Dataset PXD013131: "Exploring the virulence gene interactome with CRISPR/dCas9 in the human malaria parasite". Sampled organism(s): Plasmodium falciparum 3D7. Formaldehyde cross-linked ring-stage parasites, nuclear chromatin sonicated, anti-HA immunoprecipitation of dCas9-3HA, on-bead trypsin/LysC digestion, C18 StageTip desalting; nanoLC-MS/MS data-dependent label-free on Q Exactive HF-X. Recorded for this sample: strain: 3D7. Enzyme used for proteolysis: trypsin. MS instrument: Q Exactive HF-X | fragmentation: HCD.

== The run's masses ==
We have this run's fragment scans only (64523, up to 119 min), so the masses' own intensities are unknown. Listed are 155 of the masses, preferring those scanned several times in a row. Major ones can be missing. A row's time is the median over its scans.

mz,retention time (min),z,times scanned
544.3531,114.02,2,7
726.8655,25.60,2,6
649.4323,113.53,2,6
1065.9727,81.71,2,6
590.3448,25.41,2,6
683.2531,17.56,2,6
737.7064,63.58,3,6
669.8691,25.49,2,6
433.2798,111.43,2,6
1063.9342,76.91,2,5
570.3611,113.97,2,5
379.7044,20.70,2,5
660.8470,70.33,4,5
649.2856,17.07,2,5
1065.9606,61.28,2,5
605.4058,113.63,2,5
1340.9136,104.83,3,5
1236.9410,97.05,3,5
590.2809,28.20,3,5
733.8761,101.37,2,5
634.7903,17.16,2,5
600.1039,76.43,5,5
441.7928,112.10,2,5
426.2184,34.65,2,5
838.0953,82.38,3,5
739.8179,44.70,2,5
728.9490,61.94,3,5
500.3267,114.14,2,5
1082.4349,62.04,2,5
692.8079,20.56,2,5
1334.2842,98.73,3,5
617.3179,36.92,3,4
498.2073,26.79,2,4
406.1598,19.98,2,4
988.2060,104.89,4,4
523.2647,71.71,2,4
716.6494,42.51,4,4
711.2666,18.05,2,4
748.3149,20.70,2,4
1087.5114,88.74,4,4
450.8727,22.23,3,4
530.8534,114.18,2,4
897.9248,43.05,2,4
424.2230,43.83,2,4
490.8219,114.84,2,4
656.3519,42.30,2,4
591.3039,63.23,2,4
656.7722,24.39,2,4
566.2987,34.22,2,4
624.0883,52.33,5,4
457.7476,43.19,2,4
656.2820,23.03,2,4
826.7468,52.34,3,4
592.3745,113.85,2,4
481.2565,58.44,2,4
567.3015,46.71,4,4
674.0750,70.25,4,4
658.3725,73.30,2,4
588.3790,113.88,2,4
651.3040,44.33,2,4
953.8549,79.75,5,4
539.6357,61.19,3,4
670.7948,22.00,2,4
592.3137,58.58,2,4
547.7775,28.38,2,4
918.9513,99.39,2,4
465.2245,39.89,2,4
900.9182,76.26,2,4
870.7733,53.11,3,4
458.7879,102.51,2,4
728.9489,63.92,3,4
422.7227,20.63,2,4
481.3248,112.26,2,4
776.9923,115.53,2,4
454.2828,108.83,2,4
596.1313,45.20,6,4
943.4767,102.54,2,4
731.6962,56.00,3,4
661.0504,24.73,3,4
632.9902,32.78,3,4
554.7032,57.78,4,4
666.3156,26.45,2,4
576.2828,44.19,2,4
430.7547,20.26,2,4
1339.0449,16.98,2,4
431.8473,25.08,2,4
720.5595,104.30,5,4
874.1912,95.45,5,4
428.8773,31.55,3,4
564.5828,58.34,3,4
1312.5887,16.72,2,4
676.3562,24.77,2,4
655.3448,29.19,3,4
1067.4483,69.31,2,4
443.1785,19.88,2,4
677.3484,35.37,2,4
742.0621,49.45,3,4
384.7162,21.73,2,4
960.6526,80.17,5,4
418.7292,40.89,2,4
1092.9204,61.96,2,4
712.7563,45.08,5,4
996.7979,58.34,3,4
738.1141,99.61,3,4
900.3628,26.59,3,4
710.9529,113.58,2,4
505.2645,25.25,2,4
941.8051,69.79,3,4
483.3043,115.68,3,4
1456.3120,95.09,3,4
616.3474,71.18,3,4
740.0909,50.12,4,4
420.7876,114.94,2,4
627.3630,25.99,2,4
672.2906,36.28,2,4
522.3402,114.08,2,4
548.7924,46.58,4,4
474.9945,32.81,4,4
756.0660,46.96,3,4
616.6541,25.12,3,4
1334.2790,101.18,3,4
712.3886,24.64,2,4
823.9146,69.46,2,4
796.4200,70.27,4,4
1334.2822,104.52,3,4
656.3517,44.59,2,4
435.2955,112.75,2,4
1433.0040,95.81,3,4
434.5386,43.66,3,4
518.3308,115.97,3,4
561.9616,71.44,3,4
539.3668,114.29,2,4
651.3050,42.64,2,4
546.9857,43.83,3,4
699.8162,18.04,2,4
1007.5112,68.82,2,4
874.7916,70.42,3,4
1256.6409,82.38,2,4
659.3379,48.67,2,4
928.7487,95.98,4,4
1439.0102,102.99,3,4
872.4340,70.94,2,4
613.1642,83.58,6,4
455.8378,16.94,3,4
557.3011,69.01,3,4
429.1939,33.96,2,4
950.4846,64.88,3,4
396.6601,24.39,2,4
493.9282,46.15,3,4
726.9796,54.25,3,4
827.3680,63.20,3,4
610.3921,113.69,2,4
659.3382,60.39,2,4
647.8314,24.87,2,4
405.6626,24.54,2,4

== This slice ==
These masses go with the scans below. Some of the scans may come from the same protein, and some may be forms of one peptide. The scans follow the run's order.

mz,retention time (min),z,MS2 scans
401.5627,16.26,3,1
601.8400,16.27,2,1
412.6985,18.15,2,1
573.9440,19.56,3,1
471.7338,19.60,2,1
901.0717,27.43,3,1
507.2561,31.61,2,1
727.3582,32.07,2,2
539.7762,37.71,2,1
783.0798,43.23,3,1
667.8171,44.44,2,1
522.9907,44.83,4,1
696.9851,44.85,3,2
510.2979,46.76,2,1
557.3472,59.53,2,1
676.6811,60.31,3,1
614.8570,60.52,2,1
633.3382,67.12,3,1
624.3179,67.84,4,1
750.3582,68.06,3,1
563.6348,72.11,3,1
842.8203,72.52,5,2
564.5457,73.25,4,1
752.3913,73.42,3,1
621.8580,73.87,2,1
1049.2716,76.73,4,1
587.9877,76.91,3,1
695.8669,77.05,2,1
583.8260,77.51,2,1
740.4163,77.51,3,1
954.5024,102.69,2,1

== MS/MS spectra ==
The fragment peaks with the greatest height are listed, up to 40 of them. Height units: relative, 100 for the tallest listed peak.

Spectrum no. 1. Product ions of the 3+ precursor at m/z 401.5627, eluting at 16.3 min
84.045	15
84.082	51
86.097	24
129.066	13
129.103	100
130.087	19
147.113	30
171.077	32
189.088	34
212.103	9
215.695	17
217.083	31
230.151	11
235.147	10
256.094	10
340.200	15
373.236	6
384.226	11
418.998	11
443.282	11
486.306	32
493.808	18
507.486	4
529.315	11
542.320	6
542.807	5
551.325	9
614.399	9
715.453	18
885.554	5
Peptide: TDTGLTKPNKK
Confidence: very high, 99%
Alternatives: none found
Source protein: Spermidine synthase (PF3D7_1129000, Q8II73)
Fragment annotation:
| m/z | ion |
|---|---|
| 84.082 | imm. K-NH3 |
| 86.097 | imm. L/I |
| 129.103 | y1-H2O |
| 130.087 | y1-NH3 |
| 147.113 | y1 |
| 189.088 | a2 |
| 212.103 | internal PN |
| 217.083 | b2 |
| 230.151 | internal TK |
| 235.147 | y4-NH3++ |
| 340.200 | internal KPN |
| 443.282 | y8++ |
| 486.306 | y4 |
| 493.808 | y9++ |
| 542.320 | y10-H2O++ |
| 542.807 | y10-NH3++ |
| 551.325 | y10++ |
| 614.399 | y5 |
| 715.453 | y6 |
| 885.554 | y8 |

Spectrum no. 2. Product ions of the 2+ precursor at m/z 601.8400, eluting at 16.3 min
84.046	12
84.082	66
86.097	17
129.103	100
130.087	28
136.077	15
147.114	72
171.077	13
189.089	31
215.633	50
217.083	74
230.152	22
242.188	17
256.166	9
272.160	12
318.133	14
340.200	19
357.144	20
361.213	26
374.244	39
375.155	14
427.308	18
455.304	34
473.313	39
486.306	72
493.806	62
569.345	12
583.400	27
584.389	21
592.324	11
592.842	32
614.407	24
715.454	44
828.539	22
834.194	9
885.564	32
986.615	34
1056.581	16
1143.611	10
The same neutral mass as scan 1, at another charge and at about the same time. Shared peaks include that scan's b2, y1, y4, y5, y6, y8 and y9++.
Peptide: TDTGLTKPNKK
Confidence: very high, 99%
Alternatives: none found
Source protein: Spermidine synthase (PF3D7_1129000, Q8II73)
Fragment annotation:
| m/z | ion |
|---|---|
| 84.082 | imm. K-NH3 |
| 86.097 | imm. L/I |
| 129.103 | y1-H2O |
| 130.087 | y1-NH3 |
| 147.114 | y1 |
| 189.089 | a2 |
| 217.083 | b2 |
| 230.152 | internal TK |
| 318.133 | b3 |
| 340.200 | internal KPN |
| 357.144 | b4-H2O |
| 375.155 | b4 |
| 486.306 | y4 |
| 493.806 | y9++ |
| 592.842 | precursor-H2O++ |
| 614.407 | y5 |
| 715.454 | y6 |
| 828.539 | y7 |
| 885.564 | y8 |
| 986.615 | y9 |
| 1056.581 | b10 |

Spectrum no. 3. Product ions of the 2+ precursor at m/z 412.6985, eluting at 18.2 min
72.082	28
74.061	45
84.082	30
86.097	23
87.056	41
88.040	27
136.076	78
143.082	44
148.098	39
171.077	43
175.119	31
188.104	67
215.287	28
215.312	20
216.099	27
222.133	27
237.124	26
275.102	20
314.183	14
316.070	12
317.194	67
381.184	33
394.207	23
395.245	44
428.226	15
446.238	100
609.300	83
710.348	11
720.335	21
Peptide: NTYEAAR
Confidence: very high, 99%
Alternatives: none found
Source protein: Large ribosomal subunit protein uL22 (PF3D7_1351400, Q8IDI5)
Fragment annotation:
| m/z | ion |
|---|---|
| 74.061 | imm. T |
| 87.056 | a1 |
| 136.076 | imm. Y |
| 143.082 | internal AA |
| 175.119 | y1 |
| 188.104 | a2 |
| 216.099 | b2 |
| 317.194 | y3 |
| 428.226 | y4-H2O |
| 446.238 | y4 |
| 609.300 | y5 |
| 710.348 | y6 |

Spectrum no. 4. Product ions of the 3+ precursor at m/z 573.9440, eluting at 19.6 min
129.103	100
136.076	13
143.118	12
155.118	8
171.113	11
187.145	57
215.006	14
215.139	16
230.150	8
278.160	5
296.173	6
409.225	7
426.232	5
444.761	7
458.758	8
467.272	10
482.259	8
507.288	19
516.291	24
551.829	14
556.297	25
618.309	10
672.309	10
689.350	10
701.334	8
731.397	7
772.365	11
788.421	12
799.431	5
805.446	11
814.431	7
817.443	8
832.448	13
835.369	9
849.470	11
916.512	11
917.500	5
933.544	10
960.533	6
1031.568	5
Peptide: NRSDQAYIAHNTSSR
Confidence: high, 90%
Alternatives: none found
Source protein: Nucleoporin NUP116/NSP116, putative (PF3D7_1473700, Q8IKA0)
Fragment annotation:
| m/z | ion |
|---|---|
| 136.076 | imm. Y |
| 672.309 | b6 |
| 701.334 | y6 |
| 772.365 | y7 |
| 835.369 | b7 |

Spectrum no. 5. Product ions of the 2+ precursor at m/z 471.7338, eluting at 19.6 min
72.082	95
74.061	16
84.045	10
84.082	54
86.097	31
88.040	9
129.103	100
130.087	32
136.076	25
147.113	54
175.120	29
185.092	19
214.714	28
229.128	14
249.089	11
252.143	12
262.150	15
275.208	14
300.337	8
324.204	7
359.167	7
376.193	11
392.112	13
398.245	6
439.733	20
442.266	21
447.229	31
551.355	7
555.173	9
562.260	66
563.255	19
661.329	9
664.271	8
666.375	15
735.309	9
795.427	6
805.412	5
Peptide: M(ox)EDYIKK
Confidence: very high, 99%
Alternatives: none found
Source protein: Merozoite surface protein 1 (MSP1, Q8I0U8)
Fragment annotation:
| m/z | ion |
|---|---|
| 84.045 | imm. E-H2O |
| 84.082 | imm. K-NH3 |
| 86.097 | imm. L/I |
| 88.040 | imm. D |
| 129.103 | y1-H2O |
| 130.087 | y1-NH3 |
| 136.076 | imm. Y |
| 147.113 | y1 |
| 249.089 | a2 |
| 275.208 | y2 |
| 392.112 | b3 |
| 439.733 | precursor-CH4SO++ |
| 551.355 | y4 |
| 555.173 | b4 |
| 666.375 | y5 |
| 795.427 | y6 |

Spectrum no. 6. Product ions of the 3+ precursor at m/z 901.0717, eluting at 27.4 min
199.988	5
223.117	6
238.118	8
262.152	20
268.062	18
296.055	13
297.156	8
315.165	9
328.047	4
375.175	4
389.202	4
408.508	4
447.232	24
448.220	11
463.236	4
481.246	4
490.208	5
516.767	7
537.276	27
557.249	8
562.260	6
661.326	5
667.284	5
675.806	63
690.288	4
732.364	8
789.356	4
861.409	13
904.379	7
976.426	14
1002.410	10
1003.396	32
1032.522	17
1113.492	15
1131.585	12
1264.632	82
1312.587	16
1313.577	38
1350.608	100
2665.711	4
Peptide: not identified

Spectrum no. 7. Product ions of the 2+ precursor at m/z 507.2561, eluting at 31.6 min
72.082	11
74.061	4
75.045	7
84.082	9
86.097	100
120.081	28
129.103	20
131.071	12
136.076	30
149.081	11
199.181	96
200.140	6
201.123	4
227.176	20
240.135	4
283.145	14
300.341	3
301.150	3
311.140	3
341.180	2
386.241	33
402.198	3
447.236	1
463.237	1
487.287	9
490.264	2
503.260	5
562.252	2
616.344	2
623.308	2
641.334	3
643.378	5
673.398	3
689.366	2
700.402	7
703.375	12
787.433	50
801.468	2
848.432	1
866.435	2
Peptide: FYSINQNK
Confidence: very high, 99%
Alternatives: none found
Source protein: Heat shock protein 90, putative (PF3D7_1118200, Q8III6)
Fragment annotation:
| m/z | ion |
|---|---|
| 84.082 | imm. K-NH3 |
| 86.097 | imm. L/I |
| 120.081 | imm. F |
| 129.103 | y1-H2O |
| 136.076 | imm. Y |
| 283.145 | a2 |
| 311.140 | b2 |
| 503.260 | y4 |
| 616.344 | y5 |
| 703.375 | y6 |
| 848.432 | y7-H2O |
| 866.435 | y7 |

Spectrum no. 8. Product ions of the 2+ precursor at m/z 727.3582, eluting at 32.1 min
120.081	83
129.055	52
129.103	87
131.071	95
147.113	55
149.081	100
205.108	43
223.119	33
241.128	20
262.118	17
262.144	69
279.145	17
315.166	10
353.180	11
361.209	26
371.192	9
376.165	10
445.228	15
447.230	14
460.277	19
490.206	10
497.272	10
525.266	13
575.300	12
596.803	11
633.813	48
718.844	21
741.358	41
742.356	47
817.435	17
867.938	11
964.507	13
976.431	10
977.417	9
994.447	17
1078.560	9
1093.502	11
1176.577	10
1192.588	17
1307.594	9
Peptide: FNNNFNKDVVDK
Confidence: very high, 99%
Alternatives: none found
Source protein: Merozoite surface protein 1 (MSP1, Q8I0U8)
Fragment annotation:
| m/z | ion |
|---|---|
| 120.081 | imm. F |
| 129.103 | y1-H2O |
| 147.113 | y1 |
| 262.118 | b2 |
| 262.144 | y2 |
| 361.209 | y3 |
| 376.165 | b3 |
| 460.277 | y4 |
| 490.206 | b4 |
| 575.300 | y5 |
| 596.803 | y10++ |
| 718.844 | precursor-NH3++ |
| 817.435 | y7 |
| 964.507 | y8 |
| 976.431 | b8-H2O |
| 977.417 | b8-NH3 |
| 994.447 | b8 |
| 1078.560 | y9 |
| 1093.502 | b9 |
| 1192.588 | b10 |
| 1307.594 | b11 |

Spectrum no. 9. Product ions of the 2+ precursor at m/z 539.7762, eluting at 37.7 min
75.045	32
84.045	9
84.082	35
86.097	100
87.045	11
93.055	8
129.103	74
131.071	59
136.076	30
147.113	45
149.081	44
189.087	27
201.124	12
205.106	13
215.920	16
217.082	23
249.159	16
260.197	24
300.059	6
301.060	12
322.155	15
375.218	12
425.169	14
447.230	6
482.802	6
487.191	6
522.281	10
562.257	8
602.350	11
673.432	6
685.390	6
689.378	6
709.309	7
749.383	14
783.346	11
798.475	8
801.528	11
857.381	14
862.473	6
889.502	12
Peptide: TDLM(ox)ENVIK
Confidence: very high, 99%
Alternatives: none found
Source protein: S-adenosylmethionine synthase (PF3D7_0922200, Q7K6A4)
Fragment annotation:
| m/z | ion |
|---|---|
| 84.045 | imm. E-H2O |
| 84.082 | imm. K-NH3 |
| 86.097 | imm. L/I |
| 129.103 | y1-H2O |
| 147.113 | y1 |
| 189.087 | a2 |
| 217.082 | b2 |
| 260.197 | y2 |
| 602.350 | y5 |
| 685.390 | y6-CH4SO |
| 749.383 | y6 |
| 798.475 | y7-CH4SO |
| 862.473 | y7 |

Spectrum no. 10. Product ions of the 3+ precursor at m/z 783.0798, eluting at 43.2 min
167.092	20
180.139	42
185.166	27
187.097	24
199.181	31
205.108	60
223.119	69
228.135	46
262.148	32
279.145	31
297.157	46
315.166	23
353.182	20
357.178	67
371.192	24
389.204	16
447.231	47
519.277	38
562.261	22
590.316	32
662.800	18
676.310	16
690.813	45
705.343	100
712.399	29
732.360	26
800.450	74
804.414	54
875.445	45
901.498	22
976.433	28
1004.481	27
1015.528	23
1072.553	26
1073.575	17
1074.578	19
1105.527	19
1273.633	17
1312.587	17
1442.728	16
Peptide: INEIKNPPPANSGNTPNTLLDK
Confidence: high, 90%
Alternatives: none found
Source protein: Merozoite surface protein 1 (MSP1, Q8I0U8)
Fragment annotation:
| m/z | ion |
|---|---|
| 228.135 | b2 |
| 357.178 | b3 |
| 712.399 | b6 |
| 800.450 | y7 |
| 875.445 | y17++ |
| 901.498 | y8 |
| 1015.528 | y9 |
| 1072.553 | y10 |
| 1074.578 | b10 |
| 1273.633 | y12 |

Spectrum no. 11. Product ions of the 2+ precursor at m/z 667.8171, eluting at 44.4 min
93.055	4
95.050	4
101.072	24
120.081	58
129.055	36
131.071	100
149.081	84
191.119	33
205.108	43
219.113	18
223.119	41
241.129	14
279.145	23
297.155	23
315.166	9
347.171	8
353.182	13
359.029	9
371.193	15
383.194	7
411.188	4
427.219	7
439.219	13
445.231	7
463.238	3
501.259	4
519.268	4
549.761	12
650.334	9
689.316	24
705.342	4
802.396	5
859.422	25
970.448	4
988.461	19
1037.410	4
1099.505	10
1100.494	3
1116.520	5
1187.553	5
Peptide: FAQEGISYYEK
Confidence: very high, 99%
Alternatives: none found
Source protein: Merozoite surface protein 1 (MSP1, Q8I0U8)
Fragment annotation:
| m/z | ion |
|---|---|
| 101.072 | imm. Q |
| 120.081 | imm. F |
| 191.119 | a2 |
| 219.113 | b2 |
| 347.171 | b3 |
| 439.219 | y3 |
| 549.761 | y9-H2O++ |
| 689.316 | y5 |
| 802.396 | y6 |
| 859.422 | y7 |
| 970.448 | y8-H2O |
| 988.461 | y8 |
| 1099.505 | y9-NH3 |
| 1116.520 | y9 |
| 1187.553 | y10 |

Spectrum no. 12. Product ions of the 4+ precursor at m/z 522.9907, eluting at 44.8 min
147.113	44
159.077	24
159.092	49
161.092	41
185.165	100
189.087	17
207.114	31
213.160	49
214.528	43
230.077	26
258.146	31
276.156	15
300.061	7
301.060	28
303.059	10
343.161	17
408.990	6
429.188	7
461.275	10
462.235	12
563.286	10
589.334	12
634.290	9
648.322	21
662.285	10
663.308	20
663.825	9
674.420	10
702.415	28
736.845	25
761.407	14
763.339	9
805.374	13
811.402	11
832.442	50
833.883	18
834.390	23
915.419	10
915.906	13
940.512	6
Peptide: TSAYGHFGREGDTFTWEK
Confidence: very high, 99%
Alternatives: none found
Source protein: S-adenosylmethionine synthase (PF3D7_0922200, Q7K6A4)
Fragment annotation:
| m/z | ion |
|---|---|
| 147.113 | y1 |
| 159.092 | imm. W |
| 161.092 | a2 |
| 189.087 | b2 |
| 258.146 | y2-H2O |
| 276.156 | y2 |
| 429.188 | internal AYGH |
| 462.235 | y3 |
| 563.286 | y4 |
| 634.290 | y16+++ |
| 663.308 | y11++ |
| 736.845 | y12++ |
| 805.374 | y13++ |
| 811.402 | y6 |
| 833.883 | y14++ |
| 834.390 | y14++ iso1 |
| 915.419 | y15++ |

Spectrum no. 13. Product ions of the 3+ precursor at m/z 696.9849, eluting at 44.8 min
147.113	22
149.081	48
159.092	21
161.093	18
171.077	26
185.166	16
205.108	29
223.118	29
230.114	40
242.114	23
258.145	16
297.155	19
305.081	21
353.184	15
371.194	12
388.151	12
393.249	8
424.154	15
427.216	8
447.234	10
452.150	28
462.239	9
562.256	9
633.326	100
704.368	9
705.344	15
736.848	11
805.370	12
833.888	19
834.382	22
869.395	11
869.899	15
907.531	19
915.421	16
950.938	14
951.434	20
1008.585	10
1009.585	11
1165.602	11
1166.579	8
Same neutral mass as scan 12, in a different charge state and at about the same time. The peaks in common include scan 12's y1, y3, y12++, y13++, y14++ and y15++.
Peptide: TSAYGHFGREGDTFTWEK
Confidence: high, 90%
Alternatives: none found
Source protein: S-adenosylmethionine synthase (PF3D7_0922200, Q7K6A4)
Fragment annotation:
| m/z | ion |
|---|---|
| 147.113 | y1 |
| 159.092 | imm. W |
| 161.093 | a2 |
| 171.077 | b2-H2O |
| 242.114 | b3-H2O |
| 258.145 | y2-H2O |
| 462.239 | y3 |
| 736.848 | y12++ |
| 805.370 | y13++ |
| 833.888 | y14++ |
| 834.382 | y14++ iso1 |
| 915.421 | y15++ |
| 950.938 | y16++ |
| 951.434 | y16++ iso1 |

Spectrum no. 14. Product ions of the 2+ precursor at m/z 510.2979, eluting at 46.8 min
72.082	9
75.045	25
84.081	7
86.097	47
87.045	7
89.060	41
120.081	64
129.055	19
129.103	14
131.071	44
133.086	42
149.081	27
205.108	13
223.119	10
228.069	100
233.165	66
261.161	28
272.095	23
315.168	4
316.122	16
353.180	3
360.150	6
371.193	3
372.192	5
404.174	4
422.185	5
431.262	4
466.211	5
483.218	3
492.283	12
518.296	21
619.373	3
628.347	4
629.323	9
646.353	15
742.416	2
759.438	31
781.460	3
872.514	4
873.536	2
Peptide: FLLQSGNIK
Confidence: very high, 99%
Alternatives: none found
Source protein: Heat shock protein 90, putative (PF3D7_1118200, Q8III6)
Fragment annotation:
| m/z | ion |
|---|---|
| 84.081 | imm. K-NH3 |
| 86.097 | imm. L/I |
| 120.081 | imm. F |
| 129.103 | y1-H2O |
| 233.165 | a2 |
| 261.161 | b2 |
| 315.168 | y6-NH3++ |
| 372.192 | internal SGNI |
| 431.262 | y4 |
| 518.296 | y5 |
| 628.347 | b6-H2O |
| 629.323 | b6-NH3 |
| 646.353 | b6 |
| 742.416 | y7-NH3 |
| 759.438 | y7 |
| 872.514 | y8 |

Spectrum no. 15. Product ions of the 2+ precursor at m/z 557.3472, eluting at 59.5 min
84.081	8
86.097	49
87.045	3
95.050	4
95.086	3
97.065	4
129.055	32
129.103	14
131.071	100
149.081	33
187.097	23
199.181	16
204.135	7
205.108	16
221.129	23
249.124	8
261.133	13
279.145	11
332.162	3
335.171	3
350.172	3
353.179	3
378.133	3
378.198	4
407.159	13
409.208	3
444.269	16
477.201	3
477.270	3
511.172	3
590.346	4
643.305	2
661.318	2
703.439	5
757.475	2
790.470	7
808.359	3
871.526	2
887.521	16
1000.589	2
Peptide: ILPSLLVSGSK
Confidence: very high, 99%
Alternatives: none found
Source protein: Periodic tryptophan protein 1, putative (PF3D7_1237600, A0A144A0C0)
Fragment annotation:
| m/z | ion |
|---|---|
| 84.081 | imm. K-NH3 |
| 86.097 | imm. L/I |
| 129.103 | y1-H2O |
| 199.181 | a2 |
| 378.198 | y4 |
| 444.269 | y9++ |
| 477.270 | y5 |
| 590.346 | y6 |
| 703.439 | y7 |
| 790.470 | y8 |
| 887.521 | y9 |
| 1000.589 | y10 |

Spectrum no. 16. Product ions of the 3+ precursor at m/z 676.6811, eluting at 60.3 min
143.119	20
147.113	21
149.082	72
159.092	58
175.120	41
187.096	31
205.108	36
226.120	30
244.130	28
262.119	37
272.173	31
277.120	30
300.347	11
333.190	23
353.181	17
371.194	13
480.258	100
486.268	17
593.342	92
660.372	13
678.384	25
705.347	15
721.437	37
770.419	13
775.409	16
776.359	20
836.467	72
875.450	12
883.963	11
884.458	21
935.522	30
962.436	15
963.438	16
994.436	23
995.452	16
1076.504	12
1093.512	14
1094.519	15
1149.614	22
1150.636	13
Against scan 8, the neutral mass is about 574.32 Da heavier. The peaks in common include that scan's b2, b8 and b9. Shifted by that mass, divided by the ion's charge: scan 8's y1 to 721.437 (y6 here), y2 to 836.467 (y7 here), y3 to 935.522 (y8 here), y5 to 1149.614 (y10 here), y10++ to 883.963 (y15++ here).
Peptide: FNNNFNKDVVDKIFSAR
Confidence: very high, 99%
Alternatives: none found
Source protein: Merozoite surface protein 1 (MSP1, Q8I0U8)
Fragment annotation:
| m/z | ion |
|---|---|
| 175.120 | y1 |
| 244.130 | internal KD |
| 262.119 | b2 |
| 333.190 | y3 |
| 480.258 | y4 |
| 593.342 | y5 |
| 721.437 | y6 |
| 836.467 | y7 |
| 875.450 | y15-NH3++ |
| 883.963 | y15++ |
| 884.458 | y15++ iso1 |
| 935.522 | y8 |
| 994.436 | b8 |
| 1093.512 | b9 |
| 1094.519 | b9 iso1 |
| 1149.614 | y10 |

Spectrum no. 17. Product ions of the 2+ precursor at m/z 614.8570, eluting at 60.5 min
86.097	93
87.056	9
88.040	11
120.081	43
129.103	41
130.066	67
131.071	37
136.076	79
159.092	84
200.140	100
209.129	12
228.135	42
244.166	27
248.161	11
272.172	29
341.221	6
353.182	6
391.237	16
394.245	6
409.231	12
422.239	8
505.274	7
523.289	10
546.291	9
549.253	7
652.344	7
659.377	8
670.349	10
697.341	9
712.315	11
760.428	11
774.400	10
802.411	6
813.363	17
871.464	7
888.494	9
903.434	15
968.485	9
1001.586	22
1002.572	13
Peptide: NILQQQLFPK
Confidence: very high, 99%
Alternatives: none found
Source protein: Nucleoporin NUP116/NSP116, putative (PF3D7_1473700, Q8IKA0)
Fragment annotation:
| m/z | ion |
|---|---|
| 86.097 | imm. L/I |
| 87.056 | a1 |
| 120.081 | imm. F |
| 129.103 | y1-H2O |
| 200.140 | a2 |
| 228.135 | b2 |
| 244.166 | y2 |
| 341.221 | b3 |
| 391.237 | y3 |
| 760.428 | y6 |
| 871.464 | y7-NH3 |
| 888.494 | y7 |
| 1001.586 | y8 |

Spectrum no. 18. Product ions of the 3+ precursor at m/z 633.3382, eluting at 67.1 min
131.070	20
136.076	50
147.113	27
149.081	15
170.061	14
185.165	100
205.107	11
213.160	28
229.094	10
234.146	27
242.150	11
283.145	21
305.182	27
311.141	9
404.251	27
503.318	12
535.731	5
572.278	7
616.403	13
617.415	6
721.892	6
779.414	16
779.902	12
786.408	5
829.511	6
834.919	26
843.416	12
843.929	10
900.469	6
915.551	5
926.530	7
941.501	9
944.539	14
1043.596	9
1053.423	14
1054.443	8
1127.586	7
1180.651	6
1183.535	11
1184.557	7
Peptide: VLQDFDHVDNVLVVASK
Confidence: very high, 99%
Alternatives: none found
Source protein: ADP-ribosylation factor, putative (PF3D7_0920500, Q8I2U8)
Fragment annotation:
| m/z | ion |
|---|---|
| 147.113 | y1 |
| 185.165 | a2 |
| 213.160 | b2 |
| 234.146 | y2 |
| 242.150 | internal LQ |
| 305.182 | y3 |
| 404.251 | y4 |
| 503.318 | y5 |
| 616.403 | y6 |
| 721.892 | y13++ |
| 829.511 | y8 |
| 834.919 | y15-NH3++ |
| 843.416 | y15++ |
| 926.530 | y9-H2O |
| 944.539 | y9 |
| 1043.596 | y10 |
| 1180.651 | y11 |
| 1183.535 | b10 |

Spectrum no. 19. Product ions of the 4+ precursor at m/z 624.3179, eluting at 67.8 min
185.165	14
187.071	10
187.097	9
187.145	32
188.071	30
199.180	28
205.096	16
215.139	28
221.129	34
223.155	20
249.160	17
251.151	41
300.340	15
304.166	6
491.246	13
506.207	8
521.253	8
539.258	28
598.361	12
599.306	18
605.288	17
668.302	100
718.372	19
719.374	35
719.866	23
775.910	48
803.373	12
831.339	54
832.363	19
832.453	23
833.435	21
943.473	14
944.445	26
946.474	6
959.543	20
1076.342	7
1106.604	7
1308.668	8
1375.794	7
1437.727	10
Peptide: HISSNEYIIEDSFKLLNSEQK
Confidence: very high, 99%
Alternatives: none found
Source protein: Merozoite surface protein 1 (MSP1, Q8I0U8)
Fragment annotation:
| m/z | ion |
|---|---|
| 223.155 | a2 |
| 251.151 | b2 |
| 491.246 | y4 |
| 521.253 | b5-H2O |
| 539.258 | b5 |
| 605.288 | y5 |
| 668.302 | b6 |
| 718.372 | y6 |
| 719.374 | y12++ |
| 775.910 | y13++ |
| 832.453 | y14++ |
| 944.445 | b8 |
| 959.543 | y8 |
| 1106.604 | y9 |
| 1308.668 | y11 |
| 1437.727 | y12 |

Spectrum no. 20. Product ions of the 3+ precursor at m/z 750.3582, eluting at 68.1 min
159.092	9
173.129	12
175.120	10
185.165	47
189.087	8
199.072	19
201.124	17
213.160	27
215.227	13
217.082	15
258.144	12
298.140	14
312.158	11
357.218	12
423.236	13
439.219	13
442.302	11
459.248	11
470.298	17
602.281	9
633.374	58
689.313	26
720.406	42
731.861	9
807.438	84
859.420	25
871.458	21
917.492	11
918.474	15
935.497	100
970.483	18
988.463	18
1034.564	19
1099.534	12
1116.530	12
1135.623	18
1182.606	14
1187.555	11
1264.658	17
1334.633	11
Compared with scan 11, this peptide measures about 914.43 Da heavier. Shared peaks include scan 11's y3, y5, y7, y8, y9 and y10.
Peptide: ESVENDIKFAQEGISYYEK
Confidence: very high, 99%
Alternatives: none found
Source protein: Merozoite surface protein 1 (MSP1, Q8I0U8)
Fragment annotation:
| m/z | ion |
|---|---|
| 189.087 | a2 |
| 199.072 | b2-H2O |
| 217.082 | b2 |
| 258.144 | y2-H2O |
| 298.140 | b3-H2O |
| 439.219 | y3 |
| 602.281 | y4 |
| 689.313 | y5 |
| 731.861 | y12++ |
| 859.420 | y7 |
| 988.463 | y8 |
| 1116.530 | y9 |
| 1187.555 | y10 |
| 1334.633 | y11 |

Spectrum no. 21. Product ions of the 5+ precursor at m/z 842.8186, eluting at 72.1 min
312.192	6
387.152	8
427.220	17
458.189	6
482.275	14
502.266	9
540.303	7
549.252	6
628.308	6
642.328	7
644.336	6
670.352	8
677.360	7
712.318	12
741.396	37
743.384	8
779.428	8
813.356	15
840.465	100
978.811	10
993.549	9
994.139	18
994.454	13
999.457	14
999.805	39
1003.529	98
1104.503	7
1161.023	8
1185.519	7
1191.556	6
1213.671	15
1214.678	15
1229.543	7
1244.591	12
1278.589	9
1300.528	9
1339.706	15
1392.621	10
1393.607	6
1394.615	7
Peptide: VPYPNGIVYPLPLTDIHNSLAADNDKNSYGDLM(ox)NPHTK
Confidence: low, 40%
Alternatives: none found
Source protein: Merozoite surface protein 1 (MSP1, Q8I0U8), if the peptide is right
Fragment annotation:
| m/z | ion |
|---|---|
| 312.192 | internal PLT |
| 427.220 | internal PLTD |
| 482.275 | y4 |
| 540.303 | internal PLTDI |
| 628.308 | b6 |
| 642.328 | internal PYPNGI |
| 677.360 | internal PLTDIH |
| 741.396 | b7 |
| 840.465 | b8 |
| 999.805 | y27+++ |
| 1003.529 | b9 |
| 1161.023 | y21++ |
| 1191.556 | y10 |
| 1213.671 | b11 |
| 1214.678 | b11 iso1 |
| 1229.543 | y22++ |
| 1278.589 | y11 |
| 1392.621 | y12 |

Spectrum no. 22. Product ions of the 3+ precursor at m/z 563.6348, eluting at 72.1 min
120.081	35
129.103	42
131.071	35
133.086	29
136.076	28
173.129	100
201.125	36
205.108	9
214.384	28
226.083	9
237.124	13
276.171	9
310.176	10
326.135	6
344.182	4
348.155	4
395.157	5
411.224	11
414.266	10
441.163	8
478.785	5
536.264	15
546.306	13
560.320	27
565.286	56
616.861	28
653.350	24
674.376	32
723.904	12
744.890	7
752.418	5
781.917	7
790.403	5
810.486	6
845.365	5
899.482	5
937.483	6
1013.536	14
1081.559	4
Peptide: SLEAFKNFVLETYK
Confidence: very high, 99%
Alternatives: none found
Source protein: Thioredoxin-related protein, putative (PF3D7_1352500, Q8IDH5)
Fragment annotation:
| m/z | ion |
|---|---|
| 120.081 | imm. F |
| 129.103 | y1-H2O |
| 136.076 | imm. Y |
| 173.129 | a2 |
| 201.125 | b2 |
| 276.171 | internal FK |
| 310.176 | y2 |
| 344.182 | internal LET |
| 348.155 | internal EAF |
| 411.224 | y3 |
| 653.350 | y5 |
| 744.890 | y12++ |
| 752.418 | y6 |
| 790.403 | b7 |
| 899.482 | y7 |
| 937.483 | b8 |
| 1013.536 | y8 |

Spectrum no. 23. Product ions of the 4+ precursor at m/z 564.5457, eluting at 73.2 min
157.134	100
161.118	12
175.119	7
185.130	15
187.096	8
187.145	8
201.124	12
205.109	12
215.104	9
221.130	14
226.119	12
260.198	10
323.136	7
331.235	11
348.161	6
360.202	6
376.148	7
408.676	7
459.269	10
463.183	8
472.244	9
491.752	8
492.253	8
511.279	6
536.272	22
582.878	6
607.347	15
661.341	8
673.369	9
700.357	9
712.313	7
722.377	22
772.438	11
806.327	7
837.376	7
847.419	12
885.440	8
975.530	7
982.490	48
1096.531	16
Peptide: AIDDKIDLFKNPYDFEAIK
Confidence: high, 90%
Alternatives: none found
Source protein: Merozoite surface protein 1 (MSP1, Q8I0U8)
Fragment annotation:
| m/z | ion |
|---|---|
| 157.134 | a2 |
| 185.130 | b2 |
| 260.198 | y2 |
| 331.235 | y3 |
| 463.183 | internal DFEA |
| 472.244 | internal IDDK |
| 491.752 | y8++ |
| 492.253 | y8++ iso1 |
| 607.347 | y5 |
| 722.377 | y6 |
| 885.440 | y7 |
| 982.490 | y8 |
| 1096.531 | y9 |

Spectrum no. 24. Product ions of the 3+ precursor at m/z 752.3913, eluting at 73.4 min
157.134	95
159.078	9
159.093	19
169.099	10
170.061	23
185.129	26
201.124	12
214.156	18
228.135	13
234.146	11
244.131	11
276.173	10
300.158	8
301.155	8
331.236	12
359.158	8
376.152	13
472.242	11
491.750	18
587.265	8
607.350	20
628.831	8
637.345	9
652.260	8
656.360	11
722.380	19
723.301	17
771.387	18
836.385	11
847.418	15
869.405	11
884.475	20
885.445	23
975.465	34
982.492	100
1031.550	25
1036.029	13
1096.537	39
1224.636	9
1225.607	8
Same neutral mass as scan 23, at another charge and at about the same time. The peaks in common include scan 23's b2, y3, y5, y6, y7, y8, y8++ and y9.
Peptide: AIDDKIDLFKNPYDFEAIK
Confidence: very high, 99%
Alternatives: none found
Source protein: Merozoite surface protein 1 (MSP1, Q8I0U8)
Fragment annotation:
| m/z | ion |
|---|---|
| 157.134 | a2 |
| 185.129 | b2 |
| 244.131 | internal DK |
| 276.173 | internal FK |
| 300.158 | b3 |
| 331.236 | y3 |
| 359.158 | internal DDK |
| 376.152 | internal PYD |
| 472.242 | internal IDDK |
| 491.750 | y8++ |
| 607.350 | y5 |
| 628.831 | b11-NH3++ |
| 637.345 | b11++ |
| 652.260 | internal PYDFE |
| 656.360 | b6 |
| 722.380 | y6 |
| 723.301 | internal PYDFEA |
| 771.387 | b7 |
| 884.475 | b8 |
| 885.445 | y7 |
| 982.492 | y8 |
| 1031.550 | b9 |
| 1036.029 | y17++ |
| 1096.537 | y9 |
| 1224.636 | y10 |

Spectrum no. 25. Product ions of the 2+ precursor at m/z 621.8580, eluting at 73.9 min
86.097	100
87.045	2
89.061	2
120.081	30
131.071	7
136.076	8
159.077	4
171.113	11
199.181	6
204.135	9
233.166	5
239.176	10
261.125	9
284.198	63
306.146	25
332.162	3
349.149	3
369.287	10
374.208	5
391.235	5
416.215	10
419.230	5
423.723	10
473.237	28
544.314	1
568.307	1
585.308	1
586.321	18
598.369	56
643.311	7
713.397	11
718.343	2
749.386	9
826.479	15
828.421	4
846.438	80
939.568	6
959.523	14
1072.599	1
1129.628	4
Peptide: LGILPYLGPDGK
Confidence: very high, 99%
Alternatives: none found
Source protein: S-adenosylmethionine synthase (PF3D7_0922200, Q7K6A4)
Fragment annotation:
| m/z | ion |
|---|---|
| 86.097 | imm. L/I |
| 136.076 | imm. Y |
| 171.113 | b2 |
| 204.135 | y2 |
| 261.125 | internal PY |
| 284.198 | b3 |
| 374.208 | internal LPY |
| 416.215 | y4 |
| 423.723 | y8++ |
| 473.237 | y5 |
| 568.307 | y6-H2O |
| 586.321 | y6 |
| 643.311 | internal PYLGPD |
| 749.386 | y7 |
| 828.421 | y8-H2O |
| 846.438 | y8 |
| 959.523 | y9 |
| 1072.599 | y10 |
| 1129.628 | y11 |

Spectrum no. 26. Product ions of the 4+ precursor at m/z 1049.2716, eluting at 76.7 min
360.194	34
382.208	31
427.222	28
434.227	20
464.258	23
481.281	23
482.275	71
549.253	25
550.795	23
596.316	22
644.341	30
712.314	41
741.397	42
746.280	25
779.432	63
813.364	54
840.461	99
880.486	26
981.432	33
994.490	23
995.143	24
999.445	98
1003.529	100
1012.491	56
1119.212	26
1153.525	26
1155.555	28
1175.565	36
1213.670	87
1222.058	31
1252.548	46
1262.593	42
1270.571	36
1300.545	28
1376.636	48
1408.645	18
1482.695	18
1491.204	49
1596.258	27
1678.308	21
Peptide: VPYPNGIVYPLPLTDIHNSLAADNDKNSYGDLMNPHTK
Confidence: high, 90%
Alternatives: none found
Source protein: Merozoite surface protein 1 (MSP1, Q8I0U8)
Fragment annotation:
| m/z | ion |
|---|---|
| 360.194 | b3 |
| 382.208 | internal PNGI |
| 427.222 | internal PLTD |
| 464.258 | y4-H2O |
| 481.281 | internal PNGIV |
| 482.275 | y4 |
| 596.316 | y5 |
| 644.341 | internal PNGIVY |
| 741.397 | b7 |
| 840.461 | b8 |
| 994.490 | y27+++ |
| 1003.529 | b9 |
| 1012.491 | y9 |
| 1175.565 | y10 |
| 1213.670 | b11 |
| 1262.593 | y11 |
| 1376.636 | y12 |
| 1482.695 | y27-NH3++ |
| 1491.204 | y27++ |

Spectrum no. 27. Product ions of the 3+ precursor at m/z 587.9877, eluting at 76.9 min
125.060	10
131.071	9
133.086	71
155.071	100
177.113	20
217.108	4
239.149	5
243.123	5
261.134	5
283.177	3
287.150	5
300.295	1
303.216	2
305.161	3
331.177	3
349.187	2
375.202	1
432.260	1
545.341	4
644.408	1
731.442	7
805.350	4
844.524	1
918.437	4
Peptide: (pyro)-QLEEAHNLISVLEKR
Confidence: high, 90%
Alternatives: none found
Source protein: Merozoite surface protein 1 (MSP1, Q8I0U8)
Fragment annotation:
| m/z | ion |
|---|---|
| 303.216 | y2 |
| 432.260 | y3 |
| 545.341 | y4 |
| 644.408 | y5 |
| 731.442 | y6 |
| 805.350 | b7 |
| 844.524 | y7 |
| 918.437 | b8 |

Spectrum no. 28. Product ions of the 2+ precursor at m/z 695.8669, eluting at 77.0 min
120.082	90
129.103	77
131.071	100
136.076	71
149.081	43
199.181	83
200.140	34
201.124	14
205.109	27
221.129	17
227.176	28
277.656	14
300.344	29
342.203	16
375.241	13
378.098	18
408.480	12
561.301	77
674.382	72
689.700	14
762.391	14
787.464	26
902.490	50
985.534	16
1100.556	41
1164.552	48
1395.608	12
Peptide: LLDM(ox)DLLGEISR
Confidence: very high, 99%
Alternatives: none found
Source protein: Exported protein 3 (PF3D7_1024800, Q8IJF6)
Fragment annotation:
| m/z | ion |
|---|---|
| 199.181 | a2 |
| 227.176 | b2 |
| 342.203 | b3 |
| 375.241 | y3 |
| 378.098 | internal DM(ox)D |
| 561.301 | y5 |
| 674.382 | y6 |
| 787.464 | y7 |
| 902.490 | y8 |
| 985.534 | y9-CH4SO |
| 1100.556 | y10-CH4SO |
| 1164.552 | y10 |

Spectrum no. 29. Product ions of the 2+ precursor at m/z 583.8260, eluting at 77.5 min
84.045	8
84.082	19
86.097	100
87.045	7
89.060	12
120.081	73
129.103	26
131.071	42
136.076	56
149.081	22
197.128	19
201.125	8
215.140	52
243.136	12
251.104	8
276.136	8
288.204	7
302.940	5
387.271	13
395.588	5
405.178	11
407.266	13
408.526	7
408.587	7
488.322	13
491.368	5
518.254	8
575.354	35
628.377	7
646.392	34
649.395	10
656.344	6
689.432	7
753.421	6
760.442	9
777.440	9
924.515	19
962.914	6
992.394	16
Peptide: EIFQEIFLK
Confidence: high, 95%
Alternatives: none found
Source protein: Uncharacterized protein (PF3D7_1369500, A0A5K1K8X7)
Fragment annotation:
| m/z | ion |
|---|---|
| 84.045 | imm. E-H2O |
| 84.082 | imm. K-NH3 |
| 86.097 | imm. L/I |
| 120.081 | imm. F |
| 129.103 | y1-H2O |
| 215.140 | a2 |
| 243.136 | b2 |
| 276.136 | internal FQ |
| 405.178 | internal FQE |
| 407.266 | y3 |
| 518.254 | b4 |
| 649.395 | y5 |
| 777.440 | y6 |
| 924.515 | y7 |

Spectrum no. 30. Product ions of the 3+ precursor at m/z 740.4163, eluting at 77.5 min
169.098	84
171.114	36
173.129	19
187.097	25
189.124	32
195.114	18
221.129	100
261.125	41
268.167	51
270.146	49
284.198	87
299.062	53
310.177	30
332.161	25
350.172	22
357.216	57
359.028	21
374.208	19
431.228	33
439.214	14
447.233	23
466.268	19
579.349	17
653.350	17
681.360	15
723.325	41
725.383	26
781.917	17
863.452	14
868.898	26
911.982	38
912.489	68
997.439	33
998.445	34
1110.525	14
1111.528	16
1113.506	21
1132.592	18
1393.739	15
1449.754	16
Compared with scan 25, the neutral mass is about 976.53 Da heavier. Shared peaks include that scan's b2 and b3. Moved by the same mass, divided by the ion's charge: scan 25's y5 to 1449.754 (y13 here), y8++ to 911.982 (y16++ here).
Peptide: LGILPYLGPDGKTQITIEYK
Confidence: high, 90%
Alternatives: none found
Source protein: S-adenosylmethionine synthase (PF3D7_0922200, Q7K6A4)
Fragment annotation:
| m/z | ion |
|---|---|
| 171.114 | b2 |
| 268.167 | internal LGP |
| 284.198 | b3 |
| 310.177 | y2 |
| 374.208 | internal LPY |
| 431.228 | internal PYLG |
| 439.214 | y3 |
| 653.350 | y5 |
| 725.383 | y13++ |
| 781.917 | y14++ |
| 863.452 | y15++ |
| 911.982 | y16++ |
| 912.489 | y16++ iso1 |
| 1449.754 | y13 |

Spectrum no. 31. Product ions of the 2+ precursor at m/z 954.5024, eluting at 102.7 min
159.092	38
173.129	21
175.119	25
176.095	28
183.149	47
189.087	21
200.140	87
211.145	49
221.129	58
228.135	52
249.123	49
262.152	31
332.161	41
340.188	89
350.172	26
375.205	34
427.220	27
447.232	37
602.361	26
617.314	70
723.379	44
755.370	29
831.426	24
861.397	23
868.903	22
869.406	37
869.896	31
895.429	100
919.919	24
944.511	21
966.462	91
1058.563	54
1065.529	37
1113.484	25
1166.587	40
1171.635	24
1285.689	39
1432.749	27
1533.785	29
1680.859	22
Peptide: NIFTFNLNLNDILNSR
Confidence: low, 50%
Alternatives: NIFTFNLNLNDIINSR, low, 50%
Source protein: Merozoite surface protein 1 (MSP1, Q8I0U8)
Fragment annotation (top candidate):
| m/z | ion |
|---|---|
| 175.119 | y1 |
| 200.140 | a2 |
| 228.135 | b2 |
| 262.152 | y2 |
| 375.205 | b3 |
| 602.361 | y5 |
| 831.426 | y7 |
| 944.511 | y8 |
| 1058.563 | y9 |
| 1171.635 | y10 |
| 1285.689 | y11 |
| 1432.749 | y12 |
| 1533.785 | y13 |
| 1680.859 | y14 |

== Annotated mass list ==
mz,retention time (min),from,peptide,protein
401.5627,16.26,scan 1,TDTGLTKPNKK,Spermidine synthase (Q8II73)
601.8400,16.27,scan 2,TDTGLTKPNKK,Spermidine synthase (Q8II73)
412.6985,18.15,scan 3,NTYEAAR,Large ribosomal subunit protein uL22 (Q8IDI5)
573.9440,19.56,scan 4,NRSDQAYIAHNTSSR,"Nucleoporin NUP116/NSP116, putative (Q8IKA0)"
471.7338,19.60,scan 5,M(ox)EDYIKK,MSP1
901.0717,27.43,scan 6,no label,-
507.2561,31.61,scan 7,FYSINQNK,"Heat shock protein 90, putative (Q8III6)"
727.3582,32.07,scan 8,FNNNFNKDVVDK,MSP1
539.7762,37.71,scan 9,TDLM(ox)ENVIK,S-adenosylmethionine synthase (Q7K6A4)
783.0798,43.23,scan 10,INEIKNPPPANSGNTPNTLLDK,MSP1
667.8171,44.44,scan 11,FAQEGISYYEK,MSP1
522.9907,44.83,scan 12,TSAYGHFGREGDTFTWEK,S-adenosylmethionine synthase (Q7K6A4)
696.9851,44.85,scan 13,TSAYGHFGREGDTFTWEK,S-adenosylmethionine synthase (Q7K6A4)
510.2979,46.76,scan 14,FLLQSGNIK,"Heat shock protein 90, putative (Q8III6)"
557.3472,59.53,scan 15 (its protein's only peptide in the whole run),ILPSLLVSGSK,"Periodic tryptophan protein 1, putative (A0A144A0C0) (rests on one peptide)"
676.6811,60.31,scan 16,FNNNFNKDVVDKIFSAR,MSP1
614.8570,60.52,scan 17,NILQQQLFPK,"Nucleoporin NUP116/NSP116, putative (Q8IKA0)"
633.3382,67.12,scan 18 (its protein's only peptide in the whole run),VLQDFDHVDNVLVVASK,"ADP-ribosylation factor, putative (Q8I2U8) (rests on one peptide)"
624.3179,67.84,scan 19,HISSNEYIIEDSFKLLNSEQK,MSP1
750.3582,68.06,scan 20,ESVENDIKFAQEGISYYEK,MSP1
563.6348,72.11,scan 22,SLEAFKNFVLETYK,"Thioredoxin-related protein, putative (Q8IDH5)"
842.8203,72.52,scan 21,VPYPNGIVYPLPLTDIHNSLAADNDKNSYGDLM(ox)NPHTK (only a guess),"MSP1, if the peptide is right"
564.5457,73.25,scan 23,AIDDKIDLFKNPYDFEAIK,MSP1
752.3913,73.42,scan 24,AIDDKIDLFKNPYDFEAIK,MSP1
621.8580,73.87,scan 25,LGILPYLGPDGK,S-adenosylmethionine synthase (Q7K6A4)
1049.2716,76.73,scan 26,VPYPNGIVYPLPLTDIHNSLAADNDKNSYGDLMNPHTK,MSP1
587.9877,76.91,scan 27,(pyro)-QLEEAHNLISVLEKR,MSP1
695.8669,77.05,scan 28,LLDM(ox)DLLGEISR,Exported protein 3 (Q8IJF6)
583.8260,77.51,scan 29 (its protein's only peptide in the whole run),EIFQEIFLK,Uncharacterized protein (A0A5K1K8X7) (rests on one peptide)
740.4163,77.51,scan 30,LGILPYLGPDGKTQITIEYK,S-adenosylmethionine synthase (Q7K6A4)
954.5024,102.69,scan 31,NIFTFNLNLNDILNSR (I or L uncertain),MSP1

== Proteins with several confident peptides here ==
- Scans 4 and 17: 2 peptides of Nucleoporin NUP116/NSP116, putative (PF3D7_1473700, Q8IKA0). These scans cover residues 360-374 and 706-715 of its 1253 residues.
- Scans 5, 8, 10, 11, 16, 19, 20, 23, 24, 26, 27 and 31: 11 peptides of Merozoite surface protein 1 (MSP1, Q8I0U8). These scans cover residues 253-259, 306-320, 337-358, 419-456, 521-537, 1365-1380, 1400-1420, 1432-1450 and 1547-1565 of its 1720 residues. Scan 21 may belong here too.
- Scans 7 and 14: 2 peptides of Heat shock protein 90, putative (PF3D7_1118200, Q8III6). These scans cover residues 114-122 and 634-641 of its 930 residues.
- Scans 9, 12, 13, 25 and 30: 4 peptides of S-adenosylmethionine synthase (PF3D7_0922200, Q7K6A4). These scans cover residues 163-182, 216-224 and 372-389 of its 402 residues.